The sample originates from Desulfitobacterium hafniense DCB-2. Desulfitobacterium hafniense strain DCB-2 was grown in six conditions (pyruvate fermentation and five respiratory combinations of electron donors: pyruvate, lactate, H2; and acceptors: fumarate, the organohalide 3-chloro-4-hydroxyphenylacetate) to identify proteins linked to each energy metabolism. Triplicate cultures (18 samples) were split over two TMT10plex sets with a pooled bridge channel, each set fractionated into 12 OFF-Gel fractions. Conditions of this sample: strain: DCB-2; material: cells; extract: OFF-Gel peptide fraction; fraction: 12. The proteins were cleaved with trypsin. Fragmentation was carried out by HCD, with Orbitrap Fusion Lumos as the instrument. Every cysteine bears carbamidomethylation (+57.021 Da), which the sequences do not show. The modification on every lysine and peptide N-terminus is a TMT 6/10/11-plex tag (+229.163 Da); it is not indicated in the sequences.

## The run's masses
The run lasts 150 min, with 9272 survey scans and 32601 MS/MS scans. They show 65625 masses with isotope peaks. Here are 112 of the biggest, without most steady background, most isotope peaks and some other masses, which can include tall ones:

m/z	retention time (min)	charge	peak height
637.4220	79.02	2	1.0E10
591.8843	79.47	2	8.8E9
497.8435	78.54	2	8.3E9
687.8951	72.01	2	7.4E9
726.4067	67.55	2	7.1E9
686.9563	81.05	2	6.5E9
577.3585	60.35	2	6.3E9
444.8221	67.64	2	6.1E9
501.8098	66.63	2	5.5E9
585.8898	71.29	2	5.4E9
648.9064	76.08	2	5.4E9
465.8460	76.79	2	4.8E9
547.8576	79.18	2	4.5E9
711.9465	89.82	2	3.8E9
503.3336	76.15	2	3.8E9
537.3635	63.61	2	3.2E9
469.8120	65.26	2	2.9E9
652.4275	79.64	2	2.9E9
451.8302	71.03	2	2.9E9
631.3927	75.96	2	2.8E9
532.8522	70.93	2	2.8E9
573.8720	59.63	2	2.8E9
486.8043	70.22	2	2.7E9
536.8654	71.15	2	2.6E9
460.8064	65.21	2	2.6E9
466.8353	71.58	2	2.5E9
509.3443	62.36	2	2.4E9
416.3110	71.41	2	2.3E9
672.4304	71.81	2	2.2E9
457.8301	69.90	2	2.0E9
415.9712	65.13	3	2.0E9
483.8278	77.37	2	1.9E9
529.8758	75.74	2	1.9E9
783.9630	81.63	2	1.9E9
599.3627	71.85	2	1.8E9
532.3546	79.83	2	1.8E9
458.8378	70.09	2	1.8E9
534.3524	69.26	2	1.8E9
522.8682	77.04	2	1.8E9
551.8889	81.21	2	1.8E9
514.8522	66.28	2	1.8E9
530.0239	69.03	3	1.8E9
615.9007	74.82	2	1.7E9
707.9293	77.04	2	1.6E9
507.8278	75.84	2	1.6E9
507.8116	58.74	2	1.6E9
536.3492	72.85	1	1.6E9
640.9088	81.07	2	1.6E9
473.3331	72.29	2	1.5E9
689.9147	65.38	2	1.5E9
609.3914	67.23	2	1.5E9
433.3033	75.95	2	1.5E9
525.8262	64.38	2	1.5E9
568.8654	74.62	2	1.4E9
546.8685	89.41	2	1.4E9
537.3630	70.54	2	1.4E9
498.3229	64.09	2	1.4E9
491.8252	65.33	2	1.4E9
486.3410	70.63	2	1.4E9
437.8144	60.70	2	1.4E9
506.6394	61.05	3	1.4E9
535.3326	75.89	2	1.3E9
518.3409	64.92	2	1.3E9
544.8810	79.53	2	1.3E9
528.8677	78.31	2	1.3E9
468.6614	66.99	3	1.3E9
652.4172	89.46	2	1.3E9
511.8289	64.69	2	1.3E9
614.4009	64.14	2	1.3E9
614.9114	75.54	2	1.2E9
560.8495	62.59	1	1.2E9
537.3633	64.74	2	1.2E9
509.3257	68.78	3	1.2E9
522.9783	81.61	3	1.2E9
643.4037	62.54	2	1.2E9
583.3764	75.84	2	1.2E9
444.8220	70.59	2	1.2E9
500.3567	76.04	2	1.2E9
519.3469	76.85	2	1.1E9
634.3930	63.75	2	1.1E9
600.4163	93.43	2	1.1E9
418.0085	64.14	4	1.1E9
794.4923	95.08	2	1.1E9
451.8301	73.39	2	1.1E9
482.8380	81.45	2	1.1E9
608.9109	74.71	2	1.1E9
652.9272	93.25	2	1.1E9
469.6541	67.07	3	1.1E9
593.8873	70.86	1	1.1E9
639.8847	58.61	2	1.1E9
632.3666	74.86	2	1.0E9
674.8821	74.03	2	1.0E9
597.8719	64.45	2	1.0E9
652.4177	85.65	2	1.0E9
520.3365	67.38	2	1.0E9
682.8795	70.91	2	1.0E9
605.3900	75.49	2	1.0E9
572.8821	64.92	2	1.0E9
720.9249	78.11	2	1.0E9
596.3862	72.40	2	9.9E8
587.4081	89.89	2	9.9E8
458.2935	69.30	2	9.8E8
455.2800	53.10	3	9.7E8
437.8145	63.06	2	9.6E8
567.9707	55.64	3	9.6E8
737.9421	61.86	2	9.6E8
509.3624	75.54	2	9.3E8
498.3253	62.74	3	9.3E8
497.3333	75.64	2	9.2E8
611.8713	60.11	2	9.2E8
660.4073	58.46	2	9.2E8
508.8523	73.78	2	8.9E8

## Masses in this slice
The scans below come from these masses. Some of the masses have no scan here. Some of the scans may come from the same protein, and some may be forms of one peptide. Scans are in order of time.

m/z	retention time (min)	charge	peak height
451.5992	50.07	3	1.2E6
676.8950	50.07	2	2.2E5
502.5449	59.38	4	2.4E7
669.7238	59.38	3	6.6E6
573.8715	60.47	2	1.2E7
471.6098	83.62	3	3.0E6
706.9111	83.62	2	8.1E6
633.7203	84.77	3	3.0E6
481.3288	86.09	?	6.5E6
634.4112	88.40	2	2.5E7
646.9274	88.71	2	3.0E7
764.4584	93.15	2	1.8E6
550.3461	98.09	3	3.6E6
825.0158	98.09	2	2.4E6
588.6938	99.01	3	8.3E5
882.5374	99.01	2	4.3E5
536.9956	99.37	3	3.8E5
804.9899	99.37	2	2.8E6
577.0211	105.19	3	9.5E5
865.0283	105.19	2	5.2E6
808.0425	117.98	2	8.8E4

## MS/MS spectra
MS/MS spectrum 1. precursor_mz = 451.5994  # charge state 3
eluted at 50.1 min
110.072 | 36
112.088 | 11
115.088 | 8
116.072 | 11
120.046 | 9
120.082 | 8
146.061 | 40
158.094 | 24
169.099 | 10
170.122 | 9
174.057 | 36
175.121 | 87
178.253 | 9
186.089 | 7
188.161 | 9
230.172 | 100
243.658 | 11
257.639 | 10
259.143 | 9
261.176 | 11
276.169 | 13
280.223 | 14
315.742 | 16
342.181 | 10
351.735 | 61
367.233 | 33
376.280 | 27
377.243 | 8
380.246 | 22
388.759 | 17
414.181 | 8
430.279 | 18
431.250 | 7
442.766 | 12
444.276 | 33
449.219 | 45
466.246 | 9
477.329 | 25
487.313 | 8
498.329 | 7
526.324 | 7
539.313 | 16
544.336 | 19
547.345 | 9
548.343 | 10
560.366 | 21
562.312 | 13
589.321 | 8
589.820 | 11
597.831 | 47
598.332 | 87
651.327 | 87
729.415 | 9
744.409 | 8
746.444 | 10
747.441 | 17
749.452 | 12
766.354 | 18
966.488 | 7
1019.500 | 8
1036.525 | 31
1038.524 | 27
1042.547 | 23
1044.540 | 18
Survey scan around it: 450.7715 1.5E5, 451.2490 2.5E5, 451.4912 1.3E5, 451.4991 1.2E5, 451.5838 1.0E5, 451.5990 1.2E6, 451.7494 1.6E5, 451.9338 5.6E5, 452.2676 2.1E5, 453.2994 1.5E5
First choice: KDGQW[Trp->Kynurenin]TR, probability 90%
Peak identities: 112.09 (Imm-R-NH3), 158.09 (y1-NH3), 175.12 (y1), 230.17 (cleaved tag), 259.14 (y2-NH3), 276.17 (y2), 351.74 (b2++), 380.25 (b3++), 444.28 (b4++), 449.22 (y3-NH3), 466.25 (y3), 539.31 (b5++), 651.33 (y5), 766.35 (y6)

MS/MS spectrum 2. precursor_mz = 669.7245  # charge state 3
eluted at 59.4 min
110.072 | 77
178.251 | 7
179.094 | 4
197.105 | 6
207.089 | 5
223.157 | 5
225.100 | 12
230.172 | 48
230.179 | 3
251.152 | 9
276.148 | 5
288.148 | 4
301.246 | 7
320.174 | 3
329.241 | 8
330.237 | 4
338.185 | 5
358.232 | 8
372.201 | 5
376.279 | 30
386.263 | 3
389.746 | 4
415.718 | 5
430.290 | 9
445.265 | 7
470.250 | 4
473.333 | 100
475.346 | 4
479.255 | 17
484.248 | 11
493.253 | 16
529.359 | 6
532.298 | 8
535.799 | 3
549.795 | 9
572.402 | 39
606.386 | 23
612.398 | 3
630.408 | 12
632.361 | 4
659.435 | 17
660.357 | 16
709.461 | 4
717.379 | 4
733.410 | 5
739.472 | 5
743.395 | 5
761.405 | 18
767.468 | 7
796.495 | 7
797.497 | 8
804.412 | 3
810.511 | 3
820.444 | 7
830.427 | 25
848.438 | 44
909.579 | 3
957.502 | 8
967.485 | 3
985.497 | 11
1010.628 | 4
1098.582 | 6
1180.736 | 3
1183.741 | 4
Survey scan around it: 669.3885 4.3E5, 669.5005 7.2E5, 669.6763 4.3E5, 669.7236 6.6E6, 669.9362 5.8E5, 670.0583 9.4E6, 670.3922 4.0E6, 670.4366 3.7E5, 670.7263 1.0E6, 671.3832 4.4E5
First choice: QSSQTSHLIHSVPK, probability 99%
Peak identities: 110.07 (Imm-H), 197.11 (internal SH-CO), 207.09 (internal SH-H2O), 223.16 (internal HL-CO), 225.10 (internal SH), 230.17 (cleaved tag), 251.15 (internal HL), 320.17 (internal SHL-H2O), 330.24 (a1), 338.19 (internal SHL), 358.23 (b1), 376.28 (y1), 389.75 (y5-H2O++), 445.27 (b2), 473.33 (y2), 484.25 (b7-H2O++), 493.25 (b7++), 532.30 (b3), 549.80 (b8++), 572.40 (y3), 632.36 (a4), 659.44 (y4), 660.36 (b4), 733.41 (a5), 743.40 (b5-H2O), 761.41 (b5), 796.50 (y5), 820.44 (a6), 830.43 (b6-H2O), 848.44 (b6), 909.58 (y6), 957.50 (a7), 967.49 (b7-H2O), 985.50 (b7), 1098.58 (b8)

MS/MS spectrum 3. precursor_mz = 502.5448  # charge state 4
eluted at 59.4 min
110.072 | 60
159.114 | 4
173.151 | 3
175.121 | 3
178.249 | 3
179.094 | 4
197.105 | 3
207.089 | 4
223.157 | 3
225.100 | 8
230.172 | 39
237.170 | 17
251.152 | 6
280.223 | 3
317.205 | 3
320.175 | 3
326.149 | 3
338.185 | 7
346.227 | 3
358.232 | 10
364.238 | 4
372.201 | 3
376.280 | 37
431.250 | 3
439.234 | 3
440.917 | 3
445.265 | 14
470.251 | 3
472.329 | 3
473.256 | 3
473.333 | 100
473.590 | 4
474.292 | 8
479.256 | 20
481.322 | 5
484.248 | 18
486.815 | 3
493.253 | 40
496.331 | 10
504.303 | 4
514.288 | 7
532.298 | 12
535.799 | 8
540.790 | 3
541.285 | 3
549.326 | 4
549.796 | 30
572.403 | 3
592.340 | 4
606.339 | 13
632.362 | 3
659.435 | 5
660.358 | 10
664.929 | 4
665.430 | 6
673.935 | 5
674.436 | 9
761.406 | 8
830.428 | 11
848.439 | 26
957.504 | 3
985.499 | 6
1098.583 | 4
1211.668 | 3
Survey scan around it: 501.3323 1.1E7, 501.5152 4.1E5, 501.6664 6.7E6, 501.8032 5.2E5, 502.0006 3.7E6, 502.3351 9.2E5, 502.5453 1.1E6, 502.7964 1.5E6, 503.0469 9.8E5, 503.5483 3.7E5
The same neutral mass as scan 2, at another charge and at about the same time. Shared peaks include that scan's b7, b7++, b8, b8++, y1, y2, y3 and y4.
First choice: QSSQTSHLIHSVPK, probability 99%
Peak identities: 110.07 (Imm-H), 197.11 (internal SH-CO), 207.09 (internal SH-H2O), 223.16 (internal HL-CO), 225.10 (internal SH), 230.17 (cleaved tag), 237.17 (y2++), 251.15 (internal HL), 320.18 (internal SHL-H2O), 326.15 (internal TSH), 338.19 (internal SHL), 358.23 (b1), 364.24 (internal HLI), 376.28 (y1), 439.23 (internal TSHL), 445.27 (b2), 473.33 (y2), 479.26 (b11+++), 484.25 (b7-H2O++), 493.25 (b7++), 504.30 (a3), 514.29 (b3-H2O), 532.30 (b3), 540.79 (b8-H2O++), 541.29 (b8-NH3++), 549.80 (b8++), 572.40 (y3), 606.34 (b9++), 632.36 (a4), 659.44 (y4), 660.36 (b4), 761.41 (b5), 830.43 (b6-H2O), 848.44 (b6), 957.50 (a7), 985.50 (b7), 1098.58 (b8), 1211.67 (b9)

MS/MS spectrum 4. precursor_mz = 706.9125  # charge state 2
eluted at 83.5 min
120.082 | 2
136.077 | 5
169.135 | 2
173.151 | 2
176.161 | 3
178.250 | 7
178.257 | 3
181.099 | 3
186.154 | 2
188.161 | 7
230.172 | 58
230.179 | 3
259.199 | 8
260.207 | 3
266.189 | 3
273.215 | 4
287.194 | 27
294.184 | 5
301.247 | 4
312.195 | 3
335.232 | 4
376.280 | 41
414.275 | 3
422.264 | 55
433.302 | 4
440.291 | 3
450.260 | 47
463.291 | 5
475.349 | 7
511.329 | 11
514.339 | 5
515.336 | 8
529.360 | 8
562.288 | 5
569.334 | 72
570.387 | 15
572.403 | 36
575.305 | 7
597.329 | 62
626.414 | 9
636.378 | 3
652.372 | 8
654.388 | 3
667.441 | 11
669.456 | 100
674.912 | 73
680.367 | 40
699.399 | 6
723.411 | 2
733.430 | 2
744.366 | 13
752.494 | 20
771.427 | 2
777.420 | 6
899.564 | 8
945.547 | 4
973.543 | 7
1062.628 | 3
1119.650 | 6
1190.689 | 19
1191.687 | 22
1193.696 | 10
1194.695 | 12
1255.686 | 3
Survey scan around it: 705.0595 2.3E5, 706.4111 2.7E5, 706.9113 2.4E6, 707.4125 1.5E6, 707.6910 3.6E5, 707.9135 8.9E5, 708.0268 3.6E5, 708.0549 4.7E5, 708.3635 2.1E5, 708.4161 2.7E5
First choice: GYFM[Oxidation]PPVK, probability 99%
Peak identities: 120.08 (Imm-F), 136.08 (Imm-Y), 230.17 (cleaved tag), 259.20 (a1), 287.19 (b1), 294.18 (internal PPV), 335.23 (y4++), 376.28 (y1), 422.26 (a2), 450.26 (b2), 475.35 (y2), 569.33 (a3), 572.40 (y3), 597.33 (b3), 669.46 (y4), 674.91 (p-CH4SO++), 680.37 (b4-CH4SO), 744.37 (b4), 752.49 (y5-CH4SO), 777.42 (b5-CH4SO), 899.56 (y6-CH4SO), 973.54 (b7-CH4SO), 1062.63 (y7-CH4SO)

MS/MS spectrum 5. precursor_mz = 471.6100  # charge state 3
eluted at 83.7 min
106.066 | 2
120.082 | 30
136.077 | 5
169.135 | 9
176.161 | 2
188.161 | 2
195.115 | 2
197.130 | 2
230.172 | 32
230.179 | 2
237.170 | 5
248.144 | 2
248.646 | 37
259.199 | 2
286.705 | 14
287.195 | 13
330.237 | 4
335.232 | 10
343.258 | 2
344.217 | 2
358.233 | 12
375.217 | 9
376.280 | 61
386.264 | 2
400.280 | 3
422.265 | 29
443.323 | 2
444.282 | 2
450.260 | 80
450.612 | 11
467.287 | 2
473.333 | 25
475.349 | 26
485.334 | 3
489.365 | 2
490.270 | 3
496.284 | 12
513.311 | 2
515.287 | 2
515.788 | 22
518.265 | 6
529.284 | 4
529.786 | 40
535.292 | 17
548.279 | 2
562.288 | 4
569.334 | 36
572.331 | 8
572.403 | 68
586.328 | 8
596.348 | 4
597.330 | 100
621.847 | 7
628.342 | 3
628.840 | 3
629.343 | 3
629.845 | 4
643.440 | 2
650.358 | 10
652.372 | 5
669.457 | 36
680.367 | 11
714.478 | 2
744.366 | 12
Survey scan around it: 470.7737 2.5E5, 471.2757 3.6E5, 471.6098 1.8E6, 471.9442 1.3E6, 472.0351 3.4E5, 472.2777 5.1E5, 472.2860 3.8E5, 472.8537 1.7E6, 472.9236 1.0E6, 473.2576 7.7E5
The same neutral mass as scan 4, at another charge and at about the same time. The peaks in common include scan 4's b2, b3, b4, y1, y2, y3, y4 and y4++.
First choice: GYFM[Oxidation]PPVK, probability 99%
Peak identities: 120.08 (Imm-F), 136.08 (Imm-Y), 169.14 (internal PV-CO), 195.12 (internal PP), 197.13 (internal PV), 230.17 (cleaved tag), 259.20 (a1), 286.71 (y3++), 287.20 (b1), 335.23 (y4++), 376.28 (y1), 422.27 (a2), 450.26 (b2), 475.35 (y2), 569.33 (a3), 572.40 (y3), 597.33 (b3), 669.46 (y4), 680.37 (b4-CH4SO), 744.37 (b4)

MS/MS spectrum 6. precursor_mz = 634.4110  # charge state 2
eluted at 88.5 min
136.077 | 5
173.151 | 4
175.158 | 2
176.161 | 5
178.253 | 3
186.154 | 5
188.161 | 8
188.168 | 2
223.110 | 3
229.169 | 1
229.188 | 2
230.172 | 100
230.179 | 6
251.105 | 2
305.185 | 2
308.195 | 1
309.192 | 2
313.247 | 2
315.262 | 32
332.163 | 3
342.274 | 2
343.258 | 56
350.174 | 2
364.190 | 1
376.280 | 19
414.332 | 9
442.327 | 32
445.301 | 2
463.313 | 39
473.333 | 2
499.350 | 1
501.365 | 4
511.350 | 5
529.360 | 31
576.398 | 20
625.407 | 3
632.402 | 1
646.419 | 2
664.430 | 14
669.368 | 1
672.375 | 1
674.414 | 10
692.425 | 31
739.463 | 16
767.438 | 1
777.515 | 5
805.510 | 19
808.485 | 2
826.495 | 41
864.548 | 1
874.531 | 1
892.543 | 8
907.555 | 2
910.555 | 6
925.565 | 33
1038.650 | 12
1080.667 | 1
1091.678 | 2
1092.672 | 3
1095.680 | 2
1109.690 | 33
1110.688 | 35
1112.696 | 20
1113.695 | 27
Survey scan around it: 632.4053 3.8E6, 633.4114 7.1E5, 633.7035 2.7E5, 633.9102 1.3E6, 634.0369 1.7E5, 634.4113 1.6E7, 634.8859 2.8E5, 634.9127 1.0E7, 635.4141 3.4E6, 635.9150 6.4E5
First choice: LVSYISK, probability 99%
Peak identities: 136.08 (Imm-Y), 223.11 (internal SY-CO), 230.17 (cleaved tag), 251.11 (internal SY), 315.26 (a1), 332.16 (internal VSY-H2O), 343.26 (b1), 350.17 (internal VSY), 364.19 (internal SYI), 376.28 (y1), 414.33 (a2), 442.33 (b2), 445.30 (y2-H2O), 463.31 (y2), 501.37 (a3), 511.35 (b3-H2O), 529.36 (b3), 576.40 (y3), 625.41 (p-H2O++), 664.43 (a4), 674.41 (b4-H2O), 692.43 (b4), 739.46 (y4), 777.52 (a5), 805.51 (b5), 808.49 (y5-H2O), 826.50 (y5), 864.55 (a6), 874.53 (b6-H2O), 892.54 (b6), 907.56 (y6-H2O), 925.57 (y6)

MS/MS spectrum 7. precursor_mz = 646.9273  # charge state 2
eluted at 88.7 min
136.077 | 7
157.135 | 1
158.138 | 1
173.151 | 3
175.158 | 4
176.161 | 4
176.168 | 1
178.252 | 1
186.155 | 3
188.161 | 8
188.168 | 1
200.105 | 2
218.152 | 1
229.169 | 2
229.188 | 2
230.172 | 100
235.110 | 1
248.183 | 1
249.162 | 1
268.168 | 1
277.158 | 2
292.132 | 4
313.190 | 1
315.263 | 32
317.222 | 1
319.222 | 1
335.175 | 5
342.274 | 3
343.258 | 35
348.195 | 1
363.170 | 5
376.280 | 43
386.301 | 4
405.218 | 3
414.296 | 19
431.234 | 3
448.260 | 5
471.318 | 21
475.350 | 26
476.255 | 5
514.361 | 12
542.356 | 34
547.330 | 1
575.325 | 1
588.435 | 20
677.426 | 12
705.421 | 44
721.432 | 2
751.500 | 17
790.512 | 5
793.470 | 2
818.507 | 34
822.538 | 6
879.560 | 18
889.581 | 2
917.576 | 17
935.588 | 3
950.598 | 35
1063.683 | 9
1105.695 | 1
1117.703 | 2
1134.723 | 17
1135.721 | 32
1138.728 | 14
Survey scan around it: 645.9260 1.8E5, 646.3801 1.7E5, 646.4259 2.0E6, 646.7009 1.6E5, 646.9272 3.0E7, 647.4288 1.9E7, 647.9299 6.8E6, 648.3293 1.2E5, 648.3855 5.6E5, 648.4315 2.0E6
First choice: IAGAYLVK, probability 99%
Peak identities: 136.08 (Imm-Y), 200.11 (internal AGA), 230.17 (cleaved tag), 235.11 (internal AY), 249.16 (internal YL-CO), 277.16 (internal YL), 292.13 (internal GAY), 315.26 (a1), 343.26 (b1), 348.20 (internal AYL), 363.17 (internal AGAY), 376.28 (y1), 386.30 (a2), 405.22 (internal GAYL), 414.30 (b2), 471.32 (b3), 475.35 (y2), 514.36 (a4), 542.36 (b4), 588.44 (y3), 677.43 (a5), 705.42 (b5), 751.50 (y4), 790.51 (a6), 818.51 (b6), 822.54 (y5), 879.56 (y6), 889.58 (a7), 917.58 (b7), 950.60 (y7)

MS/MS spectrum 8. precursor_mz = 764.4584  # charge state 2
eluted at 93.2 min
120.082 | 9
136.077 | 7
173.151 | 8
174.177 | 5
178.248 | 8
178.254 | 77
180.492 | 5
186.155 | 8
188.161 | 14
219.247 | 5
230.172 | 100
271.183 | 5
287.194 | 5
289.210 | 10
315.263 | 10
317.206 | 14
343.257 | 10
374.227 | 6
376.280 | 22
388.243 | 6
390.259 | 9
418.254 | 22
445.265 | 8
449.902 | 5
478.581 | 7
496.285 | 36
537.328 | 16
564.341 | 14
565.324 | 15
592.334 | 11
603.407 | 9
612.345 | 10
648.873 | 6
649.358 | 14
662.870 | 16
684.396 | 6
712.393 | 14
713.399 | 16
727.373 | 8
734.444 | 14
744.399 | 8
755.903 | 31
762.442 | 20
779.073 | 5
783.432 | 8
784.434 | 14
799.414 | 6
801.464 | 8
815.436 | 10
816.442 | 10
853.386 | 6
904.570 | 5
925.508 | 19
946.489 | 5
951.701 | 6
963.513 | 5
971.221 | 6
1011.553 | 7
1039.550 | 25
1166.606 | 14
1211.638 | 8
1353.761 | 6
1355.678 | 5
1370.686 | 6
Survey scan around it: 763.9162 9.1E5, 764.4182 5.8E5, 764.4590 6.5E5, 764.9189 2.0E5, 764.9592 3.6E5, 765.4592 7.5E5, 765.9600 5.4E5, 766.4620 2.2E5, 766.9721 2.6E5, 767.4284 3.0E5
First choice: GTGFGLYNIK, probability 98%
Peak identities: 120.08 (Imm-F), 136.08 (Imm-Y), 230.17 (cleaved tag), 287.19 (b1), 376.28 (y1), 388.24 (b2), 445.27 (b3), 564.34 (a4), 592.33 (b4), 603.41 (y3), 649.36 (b5), 734.44 (a6), 762.44 (b6), 925.51 (b7), 1011.55 (a8), 1039.55 (b8)

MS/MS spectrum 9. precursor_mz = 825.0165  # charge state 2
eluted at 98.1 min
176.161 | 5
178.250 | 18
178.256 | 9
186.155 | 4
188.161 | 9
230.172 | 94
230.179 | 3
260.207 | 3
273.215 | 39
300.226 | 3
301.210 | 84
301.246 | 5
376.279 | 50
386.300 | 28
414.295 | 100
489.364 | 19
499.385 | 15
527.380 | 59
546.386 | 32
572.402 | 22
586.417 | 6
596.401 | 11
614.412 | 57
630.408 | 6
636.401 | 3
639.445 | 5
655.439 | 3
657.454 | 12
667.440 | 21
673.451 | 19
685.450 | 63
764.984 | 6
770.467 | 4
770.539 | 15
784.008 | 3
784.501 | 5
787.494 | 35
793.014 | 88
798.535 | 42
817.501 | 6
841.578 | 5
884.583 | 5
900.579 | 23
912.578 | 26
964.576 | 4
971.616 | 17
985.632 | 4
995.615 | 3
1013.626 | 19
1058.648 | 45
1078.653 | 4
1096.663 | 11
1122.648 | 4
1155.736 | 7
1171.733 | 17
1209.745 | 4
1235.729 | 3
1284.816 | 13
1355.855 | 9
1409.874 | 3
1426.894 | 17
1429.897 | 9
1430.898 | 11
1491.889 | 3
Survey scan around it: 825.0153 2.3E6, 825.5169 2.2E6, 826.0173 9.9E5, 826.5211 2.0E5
First choice: ALISAINTM[Oxidation]IK, probability 99%
Peak identities: 230.17 (cleaved tag), 273.22 (a1), 301.21 (b1), 376.28 (y1), 386.30 (a2), 414.30 (b2), 489.36 (y2), 499.39 (a3), 527.38 (b3), 572.40 (y3-CH4SO), 586.42 (a4), 596.40 (b4-H2O), 614.41 (b4), 636.40 (y3), 657.45 (a5), 667.44 (b5-H2O), 673.45 (y4-CH4SO), 685.45 (b5), 770.54 (a6), 787.49 (y5-CH4SO), 793.01 (p-CH4SO++), 798.54 (b6), 884.58 (a7), 900.58 (y6-CH4SO), 912.58 (b7), 964.58 (y6), 971.62 (y7-CH4SO), 985.63 (a8), 995.62 (b8-H2O), 1013.63 (b8), 1058.65 (y8-CH4SO), 1096.66 (b9-CH4SO), 1122.65 (y8), 1171.73 (y9-CH4SO), 1209.75 (b10-CH4SO), 1235.73 (y9), 1284.82 (y10-CH4SO)

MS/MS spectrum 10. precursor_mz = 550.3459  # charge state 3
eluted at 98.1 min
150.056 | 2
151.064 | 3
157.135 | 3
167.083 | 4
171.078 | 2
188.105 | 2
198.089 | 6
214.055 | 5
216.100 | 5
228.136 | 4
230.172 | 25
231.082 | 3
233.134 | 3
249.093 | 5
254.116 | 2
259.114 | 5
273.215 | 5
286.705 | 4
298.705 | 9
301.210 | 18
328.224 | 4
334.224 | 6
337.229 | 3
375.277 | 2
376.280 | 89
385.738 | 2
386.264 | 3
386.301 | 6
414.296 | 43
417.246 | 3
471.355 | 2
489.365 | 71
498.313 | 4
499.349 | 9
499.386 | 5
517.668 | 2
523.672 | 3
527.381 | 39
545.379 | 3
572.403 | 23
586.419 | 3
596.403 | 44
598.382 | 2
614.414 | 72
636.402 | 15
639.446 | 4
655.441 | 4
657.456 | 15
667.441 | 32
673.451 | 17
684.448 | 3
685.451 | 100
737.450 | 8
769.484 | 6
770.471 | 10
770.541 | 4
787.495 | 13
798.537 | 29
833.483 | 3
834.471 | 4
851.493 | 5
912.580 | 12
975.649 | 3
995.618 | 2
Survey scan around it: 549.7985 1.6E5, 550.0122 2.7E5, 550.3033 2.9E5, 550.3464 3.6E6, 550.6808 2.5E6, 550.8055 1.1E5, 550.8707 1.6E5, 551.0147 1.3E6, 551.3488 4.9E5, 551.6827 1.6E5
The same neutral mass as scan 9, at another charge and at about the same time. The peaks in common include scan 9's b3, b4, b5, b6, b7, y1, y2 and y3.
First choice: ALISAINTM[Oxidation]IK, probability 99%
Peak identities: 188.11 (internal NT-CO), 198.09 (internal NT-H2O), 216.10 (internal NT), 228.14 (internal IN), 230.17 (cleaved tag), 231.08 (internal TM[Oxidation]-H2O), 249.09 (internal TM[Oxidation]), 273.22 (a1), 301.21 (b1), 376.28 (y1), 386.30 (a2), 414.30 (b2), 417.25 (y5-H2O++), 471.36 (y2-H2O), 489.37 (y2), 499.39 (a3), 527.38 (b3), 572.40 (y3-CH4SO), 586.42 (a4), 596.40 (b4-H2O), 614.41 (b4), 636.40 (y3), 657.46 (a5), 667.44 (b5-H2O), 673.45 (y4-CH4SO), 685.45 (b5), 737.45 (y4), 770.54 (a6), 787.50 (y5-CH4SO), 798.54 (b6), 833.48 (y5-H2O), 834.47 (y5-NH3), 851.49 (y5), 912.58 (b7), 995.62 (b8-H2O)

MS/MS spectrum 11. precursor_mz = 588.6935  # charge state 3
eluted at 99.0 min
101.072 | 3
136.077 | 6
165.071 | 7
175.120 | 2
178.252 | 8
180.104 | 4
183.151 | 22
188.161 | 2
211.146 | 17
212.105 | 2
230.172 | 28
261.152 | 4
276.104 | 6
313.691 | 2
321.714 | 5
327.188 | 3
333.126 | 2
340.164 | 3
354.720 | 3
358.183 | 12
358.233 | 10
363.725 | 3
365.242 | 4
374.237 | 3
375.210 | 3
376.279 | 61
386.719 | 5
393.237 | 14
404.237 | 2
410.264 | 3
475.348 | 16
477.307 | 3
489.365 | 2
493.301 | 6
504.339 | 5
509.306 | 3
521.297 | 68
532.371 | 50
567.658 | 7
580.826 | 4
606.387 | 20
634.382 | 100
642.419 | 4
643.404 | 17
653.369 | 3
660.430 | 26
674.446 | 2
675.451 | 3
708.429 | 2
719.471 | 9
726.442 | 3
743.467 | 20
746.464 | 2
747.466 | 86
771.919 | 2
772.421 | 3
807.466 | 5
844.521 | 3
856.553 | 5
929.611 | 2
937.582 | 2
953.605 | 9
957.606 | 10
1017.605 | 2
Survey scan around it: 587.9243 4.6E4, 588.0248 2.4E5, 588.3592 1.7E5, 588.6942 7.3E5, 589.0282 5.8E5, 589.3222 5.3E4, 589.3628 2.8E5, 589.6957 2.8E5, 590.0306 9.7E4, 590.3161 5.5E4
First choice: YQLLPLM[Oxidation]QGVK, probability 99%
Peak identities: 101.07 (Imm-Q), 136.08 (Imm-Y), 183.15 (internal LP-CO), 211.15 (internal LP), 230.17 (cleaved tag), 276.10 (internal M[Oxidation]Q), 333.13 (internal M[Oxidation]QG), 358.18 (internal PLM[Oxidation]), 365.24 (a1), 376.28 (y1), 393.24 (b1), 404.24 (y5++), 475.35 (y2), 477.31 (y7-CH4SO++), 493.30 (a2), 509.31 (y7++), 521.30 (b2), 532.37 (y3), 606.39 (a3), 634.38 (b3), 642.42 (y4-H2O), 643.40 (y4-NH3), 660.43 (y4), 719.47 (a4), 743.47 (y5-CH4SO), 747.47 (b4), 807.47 (y5), 844.52 (b5), 856.55 (y6-CH4SO), 929.61 (a6), 953.61 (y7-CH4SO), 957.61 (b6), 1017.61 (y7)

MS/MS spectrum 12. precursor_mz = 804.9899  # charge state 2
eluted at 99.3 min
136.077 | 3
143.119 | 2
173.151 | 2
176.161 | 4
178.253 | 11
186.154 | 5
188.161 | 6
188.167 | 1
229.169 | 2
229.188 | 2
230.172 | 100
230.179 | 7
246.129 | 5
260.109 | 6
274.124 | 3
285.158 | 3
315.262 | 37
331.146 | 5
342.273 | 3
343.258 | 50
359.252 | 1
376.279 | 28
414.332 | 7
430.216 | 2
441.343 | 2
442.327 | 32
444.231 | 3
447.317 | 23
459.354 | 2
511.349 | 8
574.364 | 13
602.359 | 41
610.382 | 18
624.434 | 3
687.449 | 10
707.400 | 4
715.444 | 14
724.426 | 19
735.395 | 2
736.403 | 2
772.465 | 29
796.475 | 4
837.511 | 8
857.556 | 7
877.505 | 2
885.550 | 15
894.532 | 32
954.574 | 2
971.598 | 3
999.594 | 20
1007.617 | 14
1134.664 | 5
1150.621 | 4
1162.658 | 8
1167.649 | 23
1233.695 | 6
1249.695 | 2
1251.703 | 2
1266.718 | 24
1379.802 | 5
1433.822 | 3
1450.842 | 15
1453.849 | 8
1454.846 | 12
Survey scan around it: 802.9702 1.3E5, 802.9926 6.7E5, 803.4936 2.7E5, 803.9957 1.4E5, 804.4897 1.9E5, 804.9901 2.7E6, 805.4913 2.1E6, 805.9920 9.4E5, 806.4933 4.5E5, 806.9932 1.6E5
First choice: IVCIGLNYAK, probability 99%
Peak identities: 136.08 (Imm-Y), 230.17 (cleaved tag), 246.13 (internal CI-CO), 260.11 (internal VC), 274.12 (internal CI), 285.16 (internal GLN), 315.26 (a1), 331.15 (internal CIG), 343.26 (b1), 359.25 (y1-NH3), 376.28 (y1), 414.33 (a2), 430.22 (internal VCIG), 442.33 (b2), 444.23 (internal CIGL), 447.32 (y2), 574.36 (a3), 602.36 (b3), 610.38 (y3), 687.45 (a4), 707.40 (y4-NH3), 715.44 (b4), 724.43 (y4), 772.47 (b5), 796.48 (p-NH3++), 837.51 (y5), 857.56 (a6), 877.51 (y6-NH3), 885.55 (b6), 894.53 (y6), 971.60 (a7), 999.59 (b7), 1007.62 (y7), 1134.66 (a8), 1150.62 (y8-NH3), 1162.66 (b8), 1167.65 (y8), 1233.70 (b9), 1249.70 (y9-NH3), 1266.72 (y9)

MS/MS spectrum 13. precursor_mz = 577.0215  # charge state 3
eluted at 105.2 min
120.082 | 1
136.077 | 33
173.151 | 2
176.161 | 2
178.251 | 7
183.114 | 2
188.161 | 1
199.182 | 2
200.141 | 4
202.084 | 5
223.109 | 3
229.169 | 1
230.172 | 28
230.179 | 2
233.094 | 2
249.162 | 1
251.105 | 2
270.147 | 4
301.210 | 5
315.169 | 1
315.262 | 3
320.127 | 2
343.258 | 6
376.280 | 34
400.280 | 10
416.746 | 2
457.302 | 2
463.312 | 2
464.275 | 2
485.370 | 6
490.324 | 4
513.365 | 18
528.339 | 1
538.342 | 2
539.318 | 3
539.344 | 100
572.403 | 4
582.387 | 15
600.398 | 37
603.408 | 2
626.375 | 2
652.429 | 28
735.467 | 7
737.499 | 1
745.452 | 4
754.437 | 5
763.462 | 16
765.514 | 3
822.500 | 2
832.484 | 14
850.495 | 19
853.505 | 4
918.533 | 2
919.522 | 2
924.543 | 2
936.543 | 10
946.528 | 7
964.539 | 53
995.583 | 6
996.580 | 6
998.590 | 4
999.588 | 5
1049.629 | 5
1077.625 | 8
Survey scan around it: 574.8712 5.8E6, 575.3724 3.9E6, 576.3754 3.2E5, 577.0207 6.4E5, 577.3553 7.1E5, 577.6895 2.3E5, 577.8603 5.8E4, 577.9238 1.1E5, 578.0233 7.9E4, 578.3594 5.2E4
First choice: LGLSYSNLIYK, probability 99%
Peak identities: 136.08 (Imm-Y), 202.08 (internal SN), 223.11 (internal SY-CO), 230.17 (cleaved tag), 233.09 (internal SY-H2O), 251.11 (internal SY), 315.17 (internal SNL), 315.26 (a1), 343.26 (b1), 376.28 (y1), 400.28 (b2), 485.37 (a3), 513.37 (b3), 539.34 (y2), 572.40 (a4), 582.39 (b4-H2O), 600.40 (b4), 652.43 (y3), 735.47 (a5), 745.45 (b5-H2O), 763.46 (b5), 765.51 (y4), 822.50 (a6), 832.48 (b6-H2O), 850.50 (b6), 936.54 (a7), 946.53 (b7-H2O), 964.54 (b7), 1049.63 (a8), 1077.63 (b8)

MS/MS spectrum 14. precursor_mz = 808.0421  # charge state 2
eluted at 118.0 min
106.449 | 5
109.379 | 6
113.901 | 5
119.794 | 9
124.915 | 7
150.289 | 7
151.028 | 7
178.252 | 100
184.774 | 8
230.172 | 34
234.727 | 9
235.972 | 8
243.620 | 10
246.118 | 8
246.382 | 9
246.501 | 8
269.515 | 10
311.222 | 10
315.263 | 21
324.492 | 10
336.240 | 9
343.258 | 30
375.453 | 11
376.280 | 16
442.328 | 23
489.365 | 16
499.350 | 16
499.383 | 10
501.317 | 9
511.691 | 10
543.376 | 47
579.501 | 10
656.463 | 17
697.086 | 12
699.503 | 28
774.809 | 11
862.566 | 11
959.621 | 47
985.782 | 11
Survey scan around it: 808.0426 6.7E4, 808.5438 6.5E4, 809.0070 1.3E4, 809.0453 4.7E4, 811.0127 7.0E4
First choice: LVTIPYPILK, probability 99%
Peak identities: 230.17 (cleaved tag), 315.26 (a1), 343.26 (b1), 376.28 (y1), 442.33 (b2), 489.37 (y2), 543.38 (b3), 656.46 (b4), 699.50 (y4), 862.57 (y5), 959.62 (y6)

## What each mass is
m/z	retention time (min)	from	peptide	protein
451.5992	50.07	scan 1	KDGQW[Trp->Kynurenin]TR	5-carboxymethyl-2-hydroxymuconate Delta-isomerase (B8G018)
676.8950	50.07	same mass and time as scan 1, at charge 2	KDGQW[Trp->Kynurenin]TR	5-carboxymethyl-2-hydroxymuconate Delta-isomerase (B8G018)
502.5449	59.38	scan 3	QSSQTSHLIHSVPK	5-carboxymethyl-2-hydroxymuconate Delta-isomerase (B8G018)
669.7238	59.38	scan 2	QSSQTSHLIHSVPK	5-carboxymethyl-2-hydroxymuconate Delta-isomerase (B8G018)
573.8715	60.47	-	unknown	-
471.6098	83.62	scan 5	GYFM[Oxidation]PPVK	leuA
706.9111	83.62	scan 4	GYFM[Oxidation]PPVK	leuA
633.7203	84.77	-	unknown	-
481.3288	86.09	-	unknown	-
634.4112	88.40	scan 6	LVSYISK	5-carboxymethyl-2-hydroxymuconate Delta-isomerase (B8G018)
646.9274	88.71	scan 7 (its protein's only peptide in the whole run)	IAGAYLVK	dTDP-4-dehydrorhamnose 3,5-epimerase (B8FTT7) (rests on one peptide)
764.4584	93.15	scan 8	GTGFGLYNIK	histidine kinase (B8G182)
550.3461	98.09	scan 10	ALISAINTM[Oxidation]IK	leuA
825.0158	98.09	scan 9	ALISAINTM[Oxidation]IK	leuA
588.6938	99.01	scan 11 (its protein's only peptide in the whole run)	YQLLPLM[Oxidation]QGVK	Restriction modification system DNA specificity domain protein (B8FSH6) (rests on one peptide)
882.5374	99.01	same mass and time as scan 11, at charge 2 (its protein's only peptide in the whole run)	YQLLPLM[Oxidation]QGVK	Restriction modification system DNA specificity domain protein (B8FSH6) (rests on one peptide)
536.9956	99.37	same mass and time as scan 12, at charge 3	IVCIGLNYAK	5-carboxymethyl-2-hydroxymuconate Delta-isomerase (B8G018)
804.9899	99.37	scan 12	IVCIGLNYAK	5-carboxymethyl-2-hydroxymuconate Delta-isomerase (B8G018)
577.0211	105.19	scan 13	LGLSYSNLIYK	leuA
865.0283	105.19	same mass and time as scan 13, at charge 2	LGLSYSNLIYK	leuA
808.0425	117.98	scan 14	LVTIPYPILK	histidine kinase (B8G182)

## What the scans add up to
- Scans 1, 2, 3, 6 and 12: 4 peptides of 5-carboxymethyl-2-hydroxymuconate Delta-isomerase (Dhaf_3056, B8G018). These scans cover residues 57-66, 148-154 and 189-209 of its 251 residues.
- Scans 4, 5, 9, 10 and 13: 3 peptides of 2-isopropylmalate synthase (leuA, Q24PE3). These scans cover residues 10-17, 490-500 and 542-552 of its 557 residues.
- Scans 8 and 14: 2 peptides of histidine kinase (Dhaf_1240, B8G182). These scans cover residues 485-494 and 516-525 of its 541 residues.